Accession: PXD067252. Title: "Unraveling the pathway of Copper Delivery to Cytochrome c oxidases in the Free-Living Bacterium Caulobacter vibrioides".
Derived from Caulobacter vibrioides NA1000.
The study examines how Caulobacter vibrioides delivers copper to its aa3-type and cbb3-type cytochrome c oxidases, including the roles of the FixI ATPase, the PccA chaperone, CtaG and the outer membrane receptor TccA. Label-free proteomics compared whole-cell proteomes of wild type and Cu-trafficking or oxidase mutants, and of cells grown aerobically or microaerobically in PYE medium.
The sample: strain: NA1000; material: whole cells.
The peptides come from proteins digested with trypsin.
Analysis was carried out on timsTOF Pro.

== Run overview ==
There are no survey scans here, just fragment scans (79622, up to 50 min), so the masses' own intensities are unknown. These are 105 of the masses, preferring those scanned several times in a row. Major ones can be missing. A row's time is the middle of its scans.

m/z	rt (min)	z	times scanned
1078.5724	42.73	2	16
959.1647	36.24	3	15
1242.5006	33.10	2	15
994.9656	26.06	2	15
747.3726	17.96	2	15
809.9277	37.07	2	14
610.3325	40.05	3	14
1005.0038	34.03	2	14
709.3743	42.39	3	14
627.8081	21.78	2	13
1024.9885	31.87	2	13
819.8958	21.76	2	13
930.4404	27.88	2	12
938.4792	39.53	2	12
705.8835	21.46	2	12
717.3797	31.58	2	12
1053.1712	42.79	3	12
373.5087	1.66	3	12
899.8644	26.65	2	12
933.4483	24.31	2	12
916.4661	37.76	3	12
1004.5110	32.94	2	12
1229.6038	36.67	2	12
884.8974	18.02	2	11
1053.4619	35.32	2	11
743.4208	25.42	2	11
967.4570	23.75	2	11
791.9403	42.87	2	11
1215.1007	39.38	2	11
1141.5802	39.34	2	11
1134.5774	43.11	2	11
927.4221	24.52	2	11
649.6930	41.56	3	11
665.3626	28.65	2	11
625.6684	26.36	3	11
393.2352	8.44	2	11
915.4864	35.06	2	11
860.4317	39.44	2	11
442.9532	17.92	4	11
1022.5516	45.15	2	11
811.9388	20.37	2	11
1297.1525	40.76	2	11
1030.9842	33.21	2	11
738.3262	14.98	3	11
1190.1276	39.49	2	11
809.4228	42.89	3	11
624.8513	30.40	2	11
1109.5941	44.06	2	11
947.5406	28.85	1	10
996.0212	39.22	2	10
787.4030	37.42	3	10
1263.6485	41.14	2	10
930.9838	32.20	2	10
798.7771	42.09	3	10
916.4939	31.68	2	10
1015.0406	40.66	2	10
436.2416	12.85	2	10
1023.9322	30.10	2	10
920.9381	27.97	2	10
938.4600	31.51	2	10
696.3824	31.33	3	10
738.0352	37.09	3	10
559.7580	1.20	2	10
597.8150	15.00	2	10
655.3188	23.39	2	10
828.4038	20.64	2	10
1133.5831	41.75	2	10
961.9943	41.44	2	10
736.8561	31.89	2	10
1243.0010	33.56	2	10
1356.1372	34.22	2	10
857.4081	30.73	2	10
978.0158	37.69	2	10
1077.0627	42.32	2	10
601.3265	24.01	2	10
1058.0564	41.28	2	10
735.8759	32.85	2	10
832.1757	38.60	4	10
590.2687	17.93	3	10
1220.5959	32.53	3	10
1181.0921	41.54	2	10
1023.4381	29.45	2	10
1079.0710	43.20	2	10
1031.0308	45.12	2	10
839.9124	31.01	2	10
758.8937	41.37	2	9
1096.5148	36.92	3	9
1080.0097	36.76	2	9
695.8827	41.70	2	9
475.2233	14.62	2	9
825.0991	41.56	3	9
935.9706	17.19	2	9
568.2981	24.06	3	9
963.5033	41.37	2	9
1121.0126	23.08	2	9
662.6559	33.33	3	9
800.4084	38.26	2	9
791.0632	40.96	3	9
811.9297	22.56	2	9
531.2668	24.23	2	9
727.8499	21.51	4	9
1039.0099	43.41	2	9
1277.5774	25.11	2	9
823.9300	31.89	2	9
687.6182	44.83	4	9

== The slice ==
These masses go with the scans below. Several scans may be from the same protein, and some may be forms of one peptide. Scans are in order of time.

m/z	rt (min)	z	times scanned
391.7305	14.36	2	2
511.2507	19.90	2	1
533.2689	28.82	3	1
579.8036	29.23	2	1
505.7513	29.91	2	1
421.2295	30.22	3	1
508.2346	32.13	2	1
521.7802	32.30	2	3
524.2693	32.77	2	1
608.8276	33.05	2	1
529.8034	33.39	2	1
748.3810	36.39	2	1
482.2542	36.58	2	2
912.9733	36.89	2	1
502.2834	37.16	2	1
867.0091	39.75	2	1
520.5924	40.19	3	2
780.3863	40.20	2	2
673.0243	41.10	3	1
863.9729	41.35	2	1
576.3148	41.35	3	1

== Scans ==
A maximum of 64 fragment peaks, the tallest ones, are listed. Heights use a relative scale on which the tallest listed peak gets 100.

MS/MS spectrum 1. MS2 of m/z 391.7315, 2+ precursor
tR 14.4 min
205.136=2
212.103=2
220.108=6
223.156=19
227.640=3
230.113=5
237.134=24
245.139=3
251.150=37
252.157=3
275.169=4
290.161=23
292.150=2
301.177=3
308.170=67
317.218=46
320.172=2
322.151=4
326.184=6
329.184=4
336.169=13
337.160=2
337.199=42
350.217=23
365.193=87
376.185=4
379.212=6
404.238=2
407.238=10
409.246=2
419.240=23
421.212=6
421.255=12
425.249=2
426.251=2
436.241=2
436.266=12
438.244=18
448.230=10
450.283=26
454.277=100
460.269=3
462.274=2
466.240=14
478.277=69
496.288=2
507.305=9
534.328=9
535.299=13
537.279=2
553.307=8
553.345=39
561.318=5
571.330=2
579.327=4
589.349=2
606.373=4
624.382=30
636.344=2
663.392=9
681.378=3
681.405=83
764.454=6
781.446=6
First choice: TGAVHIGK
Confidence: firm, 99%
From: 2,3,4,5-tetrahydropyridine-2,6-dicarboxylate N-succinyltransferase (dapD, Q9ABE7)
Peak identities:
- b3-18, 212.103
- y4^2+, 227.640
- b3, 230.113
- internal AVH, 308.170
- y3, 317.218
- b4, 329.184
- internal VHI, 350.217
- internal GAVH, 365.193
- internal VHIG, 407.238
- internal AVHI, 421.255
- y4-18, 436.266
- a5, 438.244
- b5-18, 448.230
- y4, 454.277
- b5, 466.240
- y5, 553.345
- b6-18, 561.318
- b6, 579.327
- y6, 624.382
- b7, 636.344
- y7, 681.405

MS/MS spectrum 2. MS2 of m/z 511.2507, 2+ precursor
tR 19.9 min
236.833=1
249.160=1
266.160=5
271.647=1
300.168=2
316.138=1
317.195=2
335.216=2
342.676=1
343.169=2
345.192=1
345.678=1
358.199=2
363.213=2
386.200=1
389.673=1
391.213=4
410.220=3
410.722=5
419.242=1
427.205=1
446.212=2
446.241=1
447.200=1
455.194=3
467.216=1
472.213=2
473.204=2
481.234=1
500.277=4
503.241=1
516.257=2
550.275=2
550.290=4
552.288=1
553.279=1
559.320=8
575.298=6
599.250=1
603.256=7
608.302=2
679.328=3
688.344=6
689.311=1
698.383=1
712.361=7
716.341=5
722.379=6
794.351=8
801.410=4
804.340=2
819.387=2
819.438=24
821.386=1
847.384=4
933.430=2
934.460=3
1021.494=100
First choice: ARDEMLMR
Confidence: firm, 99%
From: ADP/GDP-polyphosphate phosphotransferase (ppk2, A0A0H3CBT8)
Peak identities:
- b3, 343.169
- y3, 419.242
- b4-17, 455.194
- y7-17^2+, 467.216
- b4, 472.213
- y4, 550.290
- b5, 603.256
- y5, 679.328
- a6, 688.344
- b6, 716.341
- y6, 794.351
- a7, 819.387
- b7, 847.384
- y7-17, 933.430
- prec, 1021.494
Apparently also in the isolation window: HKPHPDPYLEAAR/3 at m/z 510.93, with b2 266.160, y3 317.195, b3 363.213, y5 559.320, y6 722.379, y7 819.438, y8 934.460

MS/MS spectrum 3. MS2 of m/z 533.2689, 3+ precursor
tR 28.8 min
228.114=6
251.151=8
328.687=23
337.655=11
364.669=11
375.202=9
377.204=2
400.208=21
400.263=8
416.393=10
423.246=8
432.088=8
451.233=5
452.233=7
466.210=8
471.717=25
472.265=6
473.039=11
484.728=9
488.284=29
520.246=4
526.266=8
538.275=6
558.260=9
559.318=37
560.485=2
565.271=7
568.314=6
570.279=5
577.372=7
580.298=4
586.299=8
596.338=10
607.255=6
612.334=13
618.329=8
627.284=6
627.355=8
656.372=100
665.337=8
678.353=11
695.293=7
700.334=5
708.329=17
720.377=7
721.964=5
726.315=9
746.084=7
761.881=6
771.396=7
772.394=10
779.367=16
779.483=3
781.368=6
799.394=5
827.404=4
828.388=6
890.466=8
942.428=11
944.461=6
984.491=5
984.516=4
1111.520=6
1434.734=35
First choice: YAELHNVDPALAER
Confidence: firm, 99%
From: histidine kinase (CCNA_00879, A0A0H3C6I8)
Peak identities:
- internal LH, 251.151
- y6^2+, 328.687
- b6^2+, 364.669
- y3, 375.202
- y7-18^2+, 377.204
- internal AELH, 451.233
- b8^2+, 471.717
- y4, 488.284
- b9^2+, 520.246
- y5, 559.318
- y6, 656.372
- y7, 771.396
- b7, 827.404
- b8, 942.428
- y9, 984.516
- y13, 1434.734

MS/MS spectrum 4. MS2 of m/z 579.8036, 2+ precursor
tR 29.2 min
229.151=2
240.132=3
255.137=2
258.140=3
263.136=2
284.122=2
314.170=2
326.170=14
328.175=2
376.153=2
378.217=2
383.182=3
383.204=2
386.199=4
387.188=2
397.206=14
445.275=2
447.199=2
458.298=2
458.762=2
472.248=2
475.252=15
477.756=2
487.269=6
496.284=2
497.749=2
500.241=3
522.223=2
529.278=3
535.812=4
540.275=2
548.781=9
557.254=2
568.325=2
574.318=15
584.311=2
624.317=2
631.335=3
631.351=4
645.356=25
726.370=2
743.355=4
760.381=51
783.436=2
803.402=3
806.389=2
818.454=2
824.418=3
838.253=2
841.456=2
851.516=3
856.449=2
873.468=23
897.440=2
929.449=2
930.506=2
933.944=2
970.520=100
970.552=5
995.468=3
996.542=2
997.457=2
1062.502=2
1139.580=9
First choice: TSPLDAVAQEK
Confidence: firm, 99%
From: ADP/GDP-polyphosphate phosphotransferase (ppk2, A0A0H3CBT8)
Peak identities:
- internal PLD, 326.170
- y3-18, 386.199
- y3-17, 387.188
- internal PLDA, 397.206
- y4, 475.252
- y10^2+, 529.278
- y5, 574.318
- y6, 645.356
- y7-17, 743.355
- y7, 760.381
- y8-17, 856.449
- y8, 873.468
- y9, 970.520
- b10-17, 995.468

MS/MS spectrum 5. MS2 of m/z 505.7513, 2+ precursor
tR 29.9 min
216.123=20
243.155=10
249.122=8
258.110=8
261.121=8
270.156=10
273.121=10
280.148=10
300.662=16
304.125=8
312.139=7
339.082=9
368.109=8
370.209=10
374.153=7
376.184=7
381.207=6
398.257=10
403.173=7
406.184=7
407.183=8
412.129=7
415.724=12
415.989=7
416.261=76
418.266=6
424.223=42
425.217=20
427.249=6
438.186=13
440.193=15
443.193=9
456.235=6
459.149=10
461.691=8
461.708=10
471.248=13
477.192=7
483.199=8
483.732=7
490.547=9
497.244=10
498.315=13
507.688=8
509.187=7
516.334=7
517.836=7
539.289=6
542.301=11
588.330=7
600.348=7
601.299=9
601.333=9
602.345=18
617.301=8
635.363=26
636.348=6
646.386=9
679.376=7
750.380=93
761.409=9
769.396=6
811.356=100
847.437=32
First choice: YPDEFIAR
Confidence: good, 90%
From: S-adenosylmethionine-dependent methyltransferase related protein (flmE, A0A0H3CB26)
Peak identities:
- b2, 261.121
- y7^2+, 424.223
- prec-17^2+, 497.244
- y5, 635.363
- y6, 750.380
- y7, 847.437

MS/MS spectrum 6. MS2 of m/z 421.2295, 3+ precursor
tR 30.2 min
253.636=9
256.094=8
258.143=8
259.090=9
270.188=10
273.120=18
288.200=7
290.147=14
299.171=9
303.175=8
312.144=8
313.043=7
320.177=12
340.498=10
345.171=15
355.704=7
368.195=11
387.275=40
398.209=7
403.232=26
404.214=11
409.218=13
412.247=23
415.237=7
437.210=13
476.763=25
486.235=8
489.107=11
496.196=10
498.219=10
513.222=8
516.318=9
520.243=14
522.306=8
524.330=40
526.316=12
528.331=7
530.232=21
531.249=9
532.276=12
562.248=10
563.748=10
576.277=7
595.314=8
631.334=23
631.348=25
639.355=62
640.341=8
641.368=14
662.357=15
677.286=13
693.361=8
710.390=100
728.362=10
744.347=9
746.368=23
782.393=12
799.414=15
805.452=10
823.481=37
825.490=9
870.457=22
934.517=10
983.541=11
First choice: SKTSINDLLRD
Confidence: good, 90%
From: 2,3,4,5-tetrahydropyridine-2,6-dicarboxylate N-succinyltransferase (dapD, Q9ABE7)
Peak identities:
- y2-17, 273.120
- y2, 290.147
- b3-18, 299.171
- y3, 403.232
- b4, 404.214
- y4, 516.318
- b6, 631.334
- b7-18, 728.362
- b7, 746.368

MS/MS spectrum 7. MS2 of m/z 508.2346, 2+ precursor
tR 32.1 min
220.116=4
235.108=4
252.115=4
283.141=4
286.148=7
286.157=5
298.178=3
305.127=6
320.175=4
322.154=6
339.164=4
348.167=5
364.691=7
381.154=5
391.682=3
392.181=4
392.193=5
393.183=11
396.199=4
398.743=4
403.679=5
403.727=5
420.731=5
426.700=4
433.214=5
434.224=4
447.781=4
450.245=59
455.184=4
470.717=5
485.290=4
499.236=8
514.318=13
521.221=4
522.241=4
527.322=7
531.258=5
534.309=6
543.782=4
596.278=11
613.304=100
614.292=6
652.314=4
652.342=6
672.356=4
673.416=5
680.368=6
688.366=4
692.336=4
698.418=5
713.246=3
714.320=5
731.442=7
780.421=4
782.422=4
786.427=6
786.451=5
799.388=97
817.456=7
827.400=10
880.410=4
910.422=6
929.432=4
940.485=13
First choice: SEWYFQR
Confidence: firm, 98%
From: ADP/GDP-polyphosphate phosphotransferase (ppk2, A0A0H3CBT8)
Peak identities:
- y2-17, 286.148
- y5-17^2+, 391.682
- y3-17, 433.214
- y3, 450.245
- prec-18^2+, 499.236
- y4-17, 596.278
- y4, 613.304
- y5, 799.388
- y6-18, 910.422

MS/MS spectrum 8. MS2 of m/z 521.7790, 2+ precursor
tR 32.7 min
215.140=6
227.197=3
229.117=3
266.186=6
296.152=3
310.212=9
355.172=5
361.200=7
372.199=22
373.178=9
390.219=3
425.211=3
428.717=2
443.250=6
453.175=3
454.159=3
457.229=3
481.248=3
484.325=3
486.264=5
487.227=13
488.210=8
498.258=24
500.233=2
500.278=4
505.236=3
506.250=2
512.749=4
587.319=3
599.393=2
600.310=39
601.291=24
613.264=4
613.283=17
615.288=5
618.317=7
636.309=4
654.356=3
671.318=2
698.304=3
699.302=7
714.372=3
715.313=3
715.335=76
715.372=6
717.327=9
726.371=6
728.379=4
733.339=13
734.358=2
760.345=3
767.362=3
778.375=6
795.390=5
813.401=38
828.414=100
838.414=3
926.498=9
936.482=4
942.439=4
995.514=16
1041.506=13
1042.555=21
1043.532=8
First choice: no peptide assigned

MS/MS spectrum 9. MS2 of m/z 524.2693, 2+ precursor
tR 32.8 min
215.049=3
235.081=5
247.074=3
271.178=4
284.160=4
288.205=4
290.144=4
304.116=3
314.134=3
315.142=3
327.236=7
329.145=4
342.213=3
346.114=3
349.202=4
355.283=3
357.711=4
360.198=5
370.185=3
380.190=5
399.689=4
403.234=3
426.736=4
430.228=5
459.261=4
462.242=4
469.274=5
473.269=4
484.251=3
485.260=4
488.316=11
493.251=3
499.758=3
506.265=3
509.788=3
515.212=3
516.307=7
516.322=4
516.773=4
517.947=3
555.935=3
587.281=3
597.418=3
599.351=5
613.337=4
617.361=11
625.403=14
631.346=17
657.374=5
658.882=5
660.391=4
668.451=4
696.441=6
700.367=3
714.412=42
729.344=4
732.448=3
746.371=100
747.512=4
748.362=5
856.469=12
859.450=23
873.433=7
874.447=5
Against scan 6, this peptide measures about 214.14 Da lighter. The peaks in common include scan 6's y2, y3 and y4.
First choice: TSIN[+0.9840]DLLRD
Confidence: firm, 99%
From: 2,3,4,5-tetrahydropyridine-2,6-dicarboxylate N-succinyltransferase (dapD, Q9ABE7)
Peak identities:
- b3-18, 284.160
- y2, 290.144
- y3, 403.234
- y7^2+, 430.228
- y4, 516.307
- y5-18, 613.337
- y5, 631.346
- y6-17, 729.344
- y6, 746.371
- y7, 859.450

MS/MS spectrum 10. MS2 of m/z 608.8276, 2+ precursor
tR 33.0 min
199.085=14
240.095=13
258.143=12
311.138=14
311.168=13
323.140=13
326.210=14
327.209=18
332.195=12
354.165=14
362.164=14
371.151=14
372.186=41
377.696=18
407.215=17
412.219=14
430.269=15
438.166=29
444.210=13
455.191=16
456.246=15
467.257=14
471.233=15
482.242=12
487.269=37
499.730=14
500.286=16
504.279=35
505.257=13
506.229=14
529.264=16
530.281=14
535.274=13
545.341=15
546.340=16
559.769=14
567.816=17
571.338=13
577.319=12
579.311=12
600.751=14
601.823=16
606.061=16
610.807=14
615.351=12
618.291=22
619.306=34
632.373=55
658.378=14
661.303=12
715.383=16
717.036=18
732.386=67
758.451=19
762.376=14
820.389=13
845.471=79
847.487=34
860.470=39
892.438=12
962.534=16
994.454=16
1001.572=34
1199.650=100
First choice: NTGVIIDVTER
Confidence: firm, 99%
From: histidine kinase (CCNA_00879, A0A0H3C6I8)
Peak identities:
- internal TGV, 258.143
- b4, 372.186
- b5-18, 467.257
- y4, 504.279
- y5, 619.306
- y6, 732.386
- y7, 845.471
- y9, 1001.572

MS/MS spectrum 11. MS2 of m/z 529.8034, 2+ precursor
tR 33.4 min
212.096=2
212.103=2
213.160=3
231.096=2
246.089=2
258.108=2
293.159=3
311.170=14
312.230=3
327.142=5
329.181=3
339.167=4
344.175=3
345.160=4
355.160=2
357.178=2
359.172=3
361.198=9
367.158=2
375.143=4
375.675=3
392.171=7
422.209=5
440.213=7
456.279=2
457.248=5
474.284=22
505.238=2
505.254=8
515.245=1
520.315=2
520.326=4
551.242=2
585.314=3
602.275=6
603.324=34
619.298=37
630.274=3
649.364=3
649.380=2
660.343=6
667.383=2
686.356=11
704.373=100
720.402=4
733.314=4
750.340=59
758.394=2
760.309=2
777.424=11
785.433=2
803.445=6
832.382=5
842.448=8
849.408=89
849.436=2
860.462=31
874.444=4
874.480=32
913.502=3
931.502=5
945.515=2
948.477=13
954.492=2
First choice: LAPGAEVFVR
Confidence: good, 90%
From: S-adenosylmethionine-dependent methyltransferase related protein (flmE, A0A0H3CB26)
Peak identities:
- y4, 520.326
- y5, 649.364
- y6, 720.402
- y7, 777.424
- y8, 874.480
- y9, 945.515

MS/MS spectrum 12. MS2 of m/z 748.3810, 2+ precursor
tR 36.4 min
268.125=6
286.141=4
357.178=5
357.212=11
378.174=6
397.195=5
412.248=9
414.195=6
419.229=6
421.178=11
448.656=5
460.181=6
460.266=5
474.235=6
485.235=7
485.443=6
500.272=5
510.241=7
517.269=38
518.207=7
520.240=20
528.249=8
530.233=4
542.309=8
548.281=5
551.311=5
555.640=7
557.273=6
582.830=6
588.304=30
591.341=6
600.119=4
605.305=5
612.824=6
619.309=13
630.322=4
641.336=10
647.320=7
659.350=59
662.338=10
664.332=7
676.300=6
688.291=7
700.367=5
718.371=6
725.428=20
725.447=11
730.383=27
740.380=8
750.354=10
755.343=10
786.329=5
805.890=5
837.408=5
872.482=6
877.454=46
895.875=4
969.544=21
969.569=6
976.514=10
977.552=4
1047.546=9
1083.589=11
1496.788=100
First choice: AYVDAVFAAAPSTGR
Confidence: firm, 99%
From: Acetylspermidine deacetylase (CCNA_02153, A0A0H3CB98)
Peak identities:
- internal VDA, 286.141
- y8-17^2+, 357.178
- y5, 517.269
- b5, 520.240
- y6, 588.304
- b6, 619.309
- y7-18, 641.336
- y7, 659.350
- y8, 730.383
- b8, 837.408
- y9, 877.454
- y10, 976.514
- y11, 1047.546

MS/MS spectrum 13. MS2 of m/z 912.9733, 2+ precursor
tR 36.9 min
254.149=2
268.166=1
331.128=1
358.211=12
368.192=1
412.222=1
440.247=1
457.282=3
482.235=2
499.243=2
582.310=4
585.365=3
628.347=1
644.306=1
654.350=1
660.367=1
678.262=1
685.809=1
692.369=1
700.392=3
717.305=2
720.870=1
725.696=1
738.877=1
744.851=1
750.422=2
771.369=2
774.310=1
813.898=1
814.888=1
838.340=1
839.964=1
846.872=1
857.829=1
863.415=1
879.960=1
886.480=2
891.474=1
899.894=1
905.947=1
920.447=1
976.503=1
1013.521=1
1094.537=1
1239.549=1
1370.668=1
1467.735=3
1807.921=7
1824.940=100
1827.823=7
First choice: SGALGGGVGPWWDKVPNK
Confidence: good, 90%
From: 2,3,4,5-tetrahydropyridine-2,6-dicarboxylate N-succinyltransferase (dapD, Q9ABE7)
Peak identities:
- y3, 358.211
- b5-18, 368.192
- y4-17, 440.247
- y4, 457.282
- b7-18, 482.235
- y5, 585.365
- y11-18^2+, 654.350
- y6, 700.392
- y7, 886.480
- b15, 1467.735
- prec, 1824.940

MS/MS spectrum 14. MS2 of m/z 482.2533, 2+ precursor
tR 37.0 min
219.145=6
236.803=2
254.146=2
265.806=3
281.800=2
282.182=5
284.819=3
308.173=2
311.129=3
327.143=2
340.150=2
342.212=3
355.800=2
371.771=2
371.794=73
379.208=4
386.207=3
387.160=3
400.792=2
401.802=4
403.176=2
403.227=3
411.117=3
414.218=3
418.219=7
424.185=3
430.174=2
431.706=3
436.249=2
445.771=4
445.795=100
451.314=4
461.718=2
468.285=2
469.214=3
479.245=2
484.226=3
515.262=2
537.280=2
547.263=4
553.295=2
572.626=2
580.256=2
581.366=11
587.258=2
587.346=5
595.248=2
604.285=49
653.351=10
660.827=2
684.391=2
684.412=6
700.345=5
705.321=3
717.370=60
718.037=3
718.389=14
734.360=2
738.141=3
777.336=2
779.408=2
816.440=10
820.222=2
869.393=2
First choice: FVLGEGWR
Confidence: firm, 99%
From: Tyrosine recombinase XerD (xerD, Q9A437)
Peak identities:
- y3, 418.219
- internal GEGW, 430.174
- y4, 547.263
- y5-17, 587.258
- y5, 604.285
- y6-17, 700.345
- y6, 717.370
- y7, 816.440

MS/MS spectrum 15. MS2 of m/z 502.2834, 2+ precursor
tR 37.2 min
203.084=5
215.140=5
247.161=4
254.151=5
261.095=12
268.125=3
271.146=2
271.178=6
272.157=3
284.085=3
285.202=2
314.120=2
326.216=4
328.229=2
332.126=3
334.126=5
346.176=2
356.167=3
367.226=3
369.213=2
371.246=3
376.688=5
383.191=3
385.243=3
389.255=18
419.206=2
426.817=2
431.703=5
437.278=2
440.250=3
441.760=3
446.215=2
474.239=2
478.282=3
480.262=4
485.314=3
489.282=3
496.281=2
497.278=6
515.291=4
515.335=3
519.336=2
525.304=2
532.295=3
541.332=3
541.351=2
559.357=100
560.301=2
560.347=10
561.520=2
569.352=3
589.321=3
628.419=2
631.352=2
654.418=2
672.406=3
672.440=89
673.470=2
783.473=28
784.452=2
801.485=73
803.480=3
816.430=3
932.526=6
First choice: AMELGLTIR
Confidence: firm, 99%
From: 3-deoxy-manno-octulosonate cytidylyltransferase (CCNA_03029, A0A0H3CB80)
Peak identities:
- b2, 203.084
- internal LT, 215.140
- y2-17, 271.178
- b3-18, 314.120
- b3, 332.126
- y3-18, 371.246
- internal LGLT, 385.243
- y3, 389.255
- y4-17, 485.314
- y5-18, 541.351
- y5, 559.357
- y6, 672.440
- y7-18, 783.473
- y7-17, 784.452
- y7, 801.485
- y8, 932.526

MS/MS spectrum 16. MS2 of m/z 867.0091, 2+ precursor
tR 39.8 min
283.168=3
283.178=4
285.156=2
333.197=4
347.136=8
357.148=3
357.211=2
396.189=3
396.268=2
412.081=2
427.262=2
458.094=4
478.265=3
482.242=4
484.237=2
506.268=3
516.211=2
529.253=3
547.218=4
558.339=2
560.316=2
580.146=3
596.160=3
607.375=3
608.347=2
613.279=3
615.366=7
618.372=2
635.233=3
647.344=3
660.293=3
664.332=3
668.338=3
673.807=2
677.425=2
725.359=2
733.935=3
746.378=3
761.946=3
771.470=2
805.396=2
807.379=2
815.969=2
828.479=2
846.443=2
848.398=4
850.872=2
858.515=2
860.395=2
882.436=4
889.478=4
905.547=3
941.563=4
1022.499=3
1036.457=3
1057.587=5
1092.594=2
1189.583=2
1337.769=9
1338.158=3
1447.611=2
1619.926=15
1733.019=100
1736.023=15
First choice: LPGKPLADIGGVPMIVR
Confidence: firm, 99%
From: 3-deoxy-manno-octulosonate cytidylyltransferase (CCNA_03029, A0A0H3CB80)
Peak identities:
- b4, 396.268
- y5, 615.366
- b7, 677.425
- y15^2+, 761.946
- y8, 828.479
- b9, 905.547
- y9, 941.563
- y13, 1337.769
- y16, 1619.926
- prec, 1733.019

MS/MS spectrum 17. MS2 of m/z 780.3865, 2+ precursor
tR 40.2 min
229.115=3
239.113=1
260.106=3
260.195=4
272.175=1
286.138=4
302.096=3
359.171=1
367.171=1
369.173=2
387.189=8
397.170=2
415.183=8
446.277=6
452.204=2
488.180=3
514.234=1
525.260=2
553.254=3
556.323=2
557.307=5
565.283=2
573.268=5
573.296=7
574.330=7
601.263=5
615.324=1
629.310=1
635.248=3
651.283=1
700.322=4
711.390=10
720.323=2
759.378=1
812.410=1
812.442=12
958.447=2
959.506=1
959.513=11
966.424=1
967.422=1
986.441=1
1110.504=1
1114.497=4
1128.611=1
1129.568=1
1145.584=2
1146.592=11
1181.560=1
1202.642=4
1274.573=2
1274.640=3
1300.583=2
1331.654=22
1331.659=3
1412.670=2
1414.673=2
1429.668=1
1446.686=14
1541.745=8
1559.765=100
First choice: IDGEWFTHQWLK
Confidence: firm, 99%
From: 2,3,4,5-tetrahydropyridine-2,6-dicarboxylate N-succinyltransferase (dapD, Q9ABE7)
Peak identities:
- b2, 229.115
- internal TH, 239.113
- y2, 260.195
- b3, 286.138
- internal DGE, 302.096
- internal THQ, 367.171
- a4, 387.189
- b4-18, 397.170
- b4, 415.183
- y3, 446.277
- internal HQW, 452.204
- internal DGEW, 488.180
- internal THQW, 553.254
- y4-18, 556.323
- y4-17, 557.307
- a5, 573.268
- y8^2+, 573.296
- y4, 574.330
- b5, 601.263
- y9-17^2+, 629.310
- y5, 711.390
- y6, 812.442
- a8, 958.447
- y7, 959.513
- b8, 986.441
- b9, 1114.497
- y8, 1145.584
- y9, 1274.640
- b10, 1300.583
- y10, 1331.654
- y11-17, 1429.668
- y11, 1446.686
- prec, 1559.765

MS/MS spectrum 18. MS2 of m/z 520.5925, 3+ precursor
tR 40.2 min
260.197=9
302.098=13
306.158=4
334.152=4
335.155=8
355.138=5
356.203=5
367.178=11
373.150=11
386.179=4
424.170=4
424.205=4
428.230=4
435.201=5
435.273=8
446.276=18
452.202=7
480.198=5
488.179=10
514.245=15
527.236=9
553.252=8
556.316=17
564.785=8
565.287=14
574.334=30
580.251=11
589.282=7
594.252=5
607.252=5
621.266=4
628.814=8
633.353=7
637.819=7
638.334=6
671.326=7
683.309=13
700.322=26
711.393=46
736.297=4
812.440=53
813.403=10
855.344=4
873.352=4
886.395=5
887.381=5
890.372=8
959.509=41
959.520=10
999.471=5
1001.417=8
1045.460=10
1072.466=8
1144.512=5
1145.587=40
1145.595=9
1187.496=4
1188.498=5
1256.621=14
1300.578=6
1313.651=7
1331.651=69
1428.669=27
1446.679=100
Same neutral mass as scan 17, at another charge and at about the same time. The peaks in common include scan 17's y3, y4, y5, y6, y7, y8, y10 and y11.
First choice: IDGEWFTHQWLK
Confidence: firm, 99%
From: 2,3,4,5-tetrahydropyridine-2,6-dicarboxylate N-succinyltransferase (dapD, Q9ABE7)
Peak identities:
- y2, 260.197
- internal DGE, 302.098
- internal WF-28, 306.158
- internal WF, 334.152
- internal GEW-18, 355.138
- y5^2+, 356.203
- internal GEW, 373.150
- internal FTH, 386.179
- internal QWL, 428.230
- internal WFT, 435.201
- y3, 446.276
- internal HQW, 452.202
- internal DGEW, 488.179
- internal FTHQ, 514.245
- internal THQW, 553.252
- y8-17^2+, 564.785
- internal HQWL, 565.287
- y4, 574.334
- y9-18^2+, 628.814
- y9^2+, 637.819
- y5, 711.393
- y6, 812.440
- y7, 959.509
- y8, 1145.587
- y9-18, 1256.621
- b10, 1300.578
- y10-18, 1313.651
- y10, 1331.651
- y11-18, 1428.669
- y11, 1446.679

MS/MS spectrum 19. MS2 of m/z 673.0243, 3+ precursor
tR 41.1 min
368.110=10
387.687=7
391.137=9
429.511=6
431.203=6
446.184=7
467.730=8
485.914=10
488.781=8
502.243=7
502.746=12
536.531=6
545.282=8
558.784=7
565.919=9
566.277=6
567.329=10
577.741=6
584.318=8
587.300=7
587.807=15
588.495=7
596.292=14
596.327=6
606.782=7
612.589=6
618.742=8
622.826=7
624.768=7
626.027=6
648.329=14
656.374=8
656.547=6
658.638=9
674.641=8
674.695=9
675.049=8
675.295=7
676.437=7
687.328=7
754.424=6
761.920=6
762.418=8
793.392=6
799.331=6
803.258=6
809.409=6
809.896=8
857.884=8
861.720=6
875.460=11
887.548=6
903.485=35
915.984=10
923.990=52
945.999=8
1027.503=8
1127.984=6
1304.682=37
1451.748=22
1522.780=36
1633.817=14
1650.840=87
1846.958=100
First choice: GLPVQAFLPALHPDDRDR
Confidence: good, 90%
From: histidine kinase (CCNA_00879, A0A0H3C6I8)
Peak identities:
- y10-18^2+, 587.300
- y10^2+, 596.292
- y15^2+, 875.460
- y16^2+, 923.990
- y11, 1304.682
- y12, 1451.748
- y13, 1522.780
- y14-17, 1633.817
- y14, 1650.840
- y16, 1846.958

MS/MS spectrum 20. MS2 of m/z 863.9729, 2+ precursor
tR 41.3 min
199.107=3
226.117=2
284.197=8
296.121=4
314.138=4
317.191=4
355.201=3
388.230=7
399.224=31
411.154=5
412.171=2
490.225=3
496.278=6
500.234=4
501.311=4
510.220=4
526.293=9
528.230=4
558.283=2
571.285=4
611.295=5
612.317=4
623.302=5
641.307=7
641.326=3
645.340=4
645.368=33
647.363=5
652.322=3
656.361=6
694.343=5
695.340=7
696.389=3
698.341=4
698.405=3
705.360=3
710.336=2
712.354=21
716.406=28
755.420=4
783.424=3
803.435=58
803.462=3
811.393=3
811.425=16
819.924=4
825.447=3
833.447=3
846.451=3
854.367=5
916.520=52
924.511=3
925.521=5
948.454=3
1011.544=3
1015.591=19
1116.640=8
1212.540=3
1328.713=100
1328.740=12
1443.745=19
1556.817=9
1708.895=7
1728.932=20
First choice: VALDPDTVLSAGSLAAAR
Confidence: firm, 99%
From: Acetylspermidine deacetylase (CCNA_02153, A0A0H3CB98)
Peak identities:
- b3, 284.197
- internal PDT, 314.138
- y3, 317.191
- y4, 388.230
- b4, 399.224
- b5, 496.278
- y5, 501.311
- b6, 611.295
- y7, 645.368
- y14-17^2+, 656.361
- b7-18, 694.343
- y8-18, 698.405
- b7, 712.354
- y8, 716.406
- a8, 783.424
- y9, 803.435
- b8, 811.425
- y10, 916.520
- b9, 924.511
- b10, 1011.544
- y11, 1015.591
- y12, 1116.640
- y14, 1328.713
- y15, 1443.745
- y16, 1556.817

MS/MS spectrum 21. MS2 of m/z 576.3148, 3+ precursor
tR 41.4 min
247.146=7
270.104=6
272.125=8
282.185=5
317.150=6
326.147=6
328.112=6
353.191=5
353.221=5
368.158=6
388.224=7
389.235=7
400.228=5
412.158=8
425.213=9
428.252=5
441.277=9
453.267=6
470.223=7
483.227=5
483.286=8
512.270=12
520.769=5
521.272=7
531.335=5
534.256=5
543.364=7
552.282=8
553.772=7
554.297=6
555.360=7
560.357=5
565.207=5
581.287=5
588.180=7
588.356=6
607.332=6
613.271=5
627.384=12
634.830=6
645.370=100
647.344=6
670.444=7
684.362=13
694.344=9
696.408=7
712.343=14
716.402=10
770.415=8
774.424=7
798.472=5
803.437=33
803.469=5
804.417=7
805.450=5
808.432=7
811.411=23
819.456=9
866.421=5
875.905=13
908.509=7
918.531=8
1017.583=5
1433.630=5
The same neutral mass as scan 20, at another charge and at about the same time. Recurring here: scan 20's b7, b8, y4, y7, y8 and y9.
First choice: VALDPDTVLSAGSLAAAR
Confidence: good, 90%
From: Acetylspermidine deacetylase (CCNA_02153, A0A0H3CB98)
Peak identities:
- internal DPD, 328.112
- y4, 388.224
- y6, 588.356
- y13-18^2+, 607.332
- y7, 645.370
- b7-18, 694.344
- b7, 712.343
- y8, 716.402
- y16-17^2+, 770.415
- y9, 803.437
- b8, 811.411

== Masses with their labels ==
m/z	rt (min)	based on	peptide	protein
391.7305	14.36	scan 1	TGAVHIGK	dapD
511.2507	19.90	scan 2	ARDEMLMR	ppk2
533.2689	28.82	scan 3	YAELHNVDPALAER	histidine kinase (A0A0H3C6I8)
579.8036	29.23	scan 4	TSPLDAVAQEK	ppk2
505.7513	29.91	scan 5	YPDEFIAR	flmE
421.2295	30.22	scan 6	SKTSINDLLRD	dapD
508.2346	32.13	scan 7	SEWYFQR	ppk2
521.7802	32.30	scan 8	unassigned	-
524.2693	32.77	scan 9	TSIN[+0.9840]DLLRD	dapD
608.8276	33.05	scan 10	NTGVIIDVTER	histidine kinase (A0A0H3C6I8)
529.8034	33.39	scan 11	LAPGAEVFVR	flmE
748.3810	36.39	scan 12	AYVDAVFAAAPSTGR	Acetylspermidine deacetylase (A0A0H3CB98)
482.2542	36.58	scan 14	FVLGEGWR	xerD
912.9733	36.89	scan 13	SGALGGGVGPWWDKVPNK	dapD
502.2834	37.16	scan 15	AMELGLTIR	3-deoxy-manno-octulosonate cytidylyltransferase (A0A0H3CB80)
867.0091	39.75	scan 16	LPGKPLADIGGVPMIVR	3-deoxy-manno-octulosonate cytidylyltransferase (A0A0H3CB80)
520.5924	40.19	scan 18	IDGEWFTHQWLK	dapD
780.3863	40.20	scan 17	IDGEWFTHQWLK	dapD
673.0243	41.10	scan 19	GLPVQAFLPALHPDDRDR	histidine kinase (A0A0H3C6I8)
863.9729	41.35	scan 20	VALDPDTVLSAGSLAAAR	Acetylspermidine deacetylase (A0A0H3CB98)
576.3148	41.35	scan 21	VALDPDTVLSAGSLAAAR	Acetylspermidine deacetylase (A0A0H3CB98)

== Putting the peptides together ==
- Scans 1, 6, 9, 13, 17 and 18: 5 peptides of 2,3,4,5-tetrahydropyridine-2,6-dicarboxylate N-succinyltransferase (dapD, Q9ABE7). These scans cover residues 48-59, 76-93, 223-230 and 266-276 of its 276 residues.
- Scans 2, 4 and 7: 3 peptides of ADP/GDP-polyphosphate phosphotransferase (ppk2, A0A0H3CBT8). These scans cover residues 74-80, 166-176 and 183-190 of its 253 residues.
- Scans 3, 10 and 19: 3 peptides of histidine kinase (CCNA_00879, A0A0H3C6I8). These scans cover residues 207-238 and 286-296 of its 754 residues.
- Scans 5 and 11: 2 peptides of S-adenosylmethionine-dependent methyltransferase related protein (flmE, A0A0H3CB26). These scans cover residues 12-19 and 122-131 of its 215 residues.
- Scans 12, 20 and 21: 2 peptides of Acetylspermidine deacetylase (CCNA_02153, A0A0H3CB98). These scans cover residues 62-94 of its 306 residues.
- Scans 15 and 16: 2 peptides of 3-deoxy-manno-octulosonate cytidylyltransferase (CCNA_03029, A0A0H3CB80). These scans cover residues 16-32 and 209-217 of its 245 residues.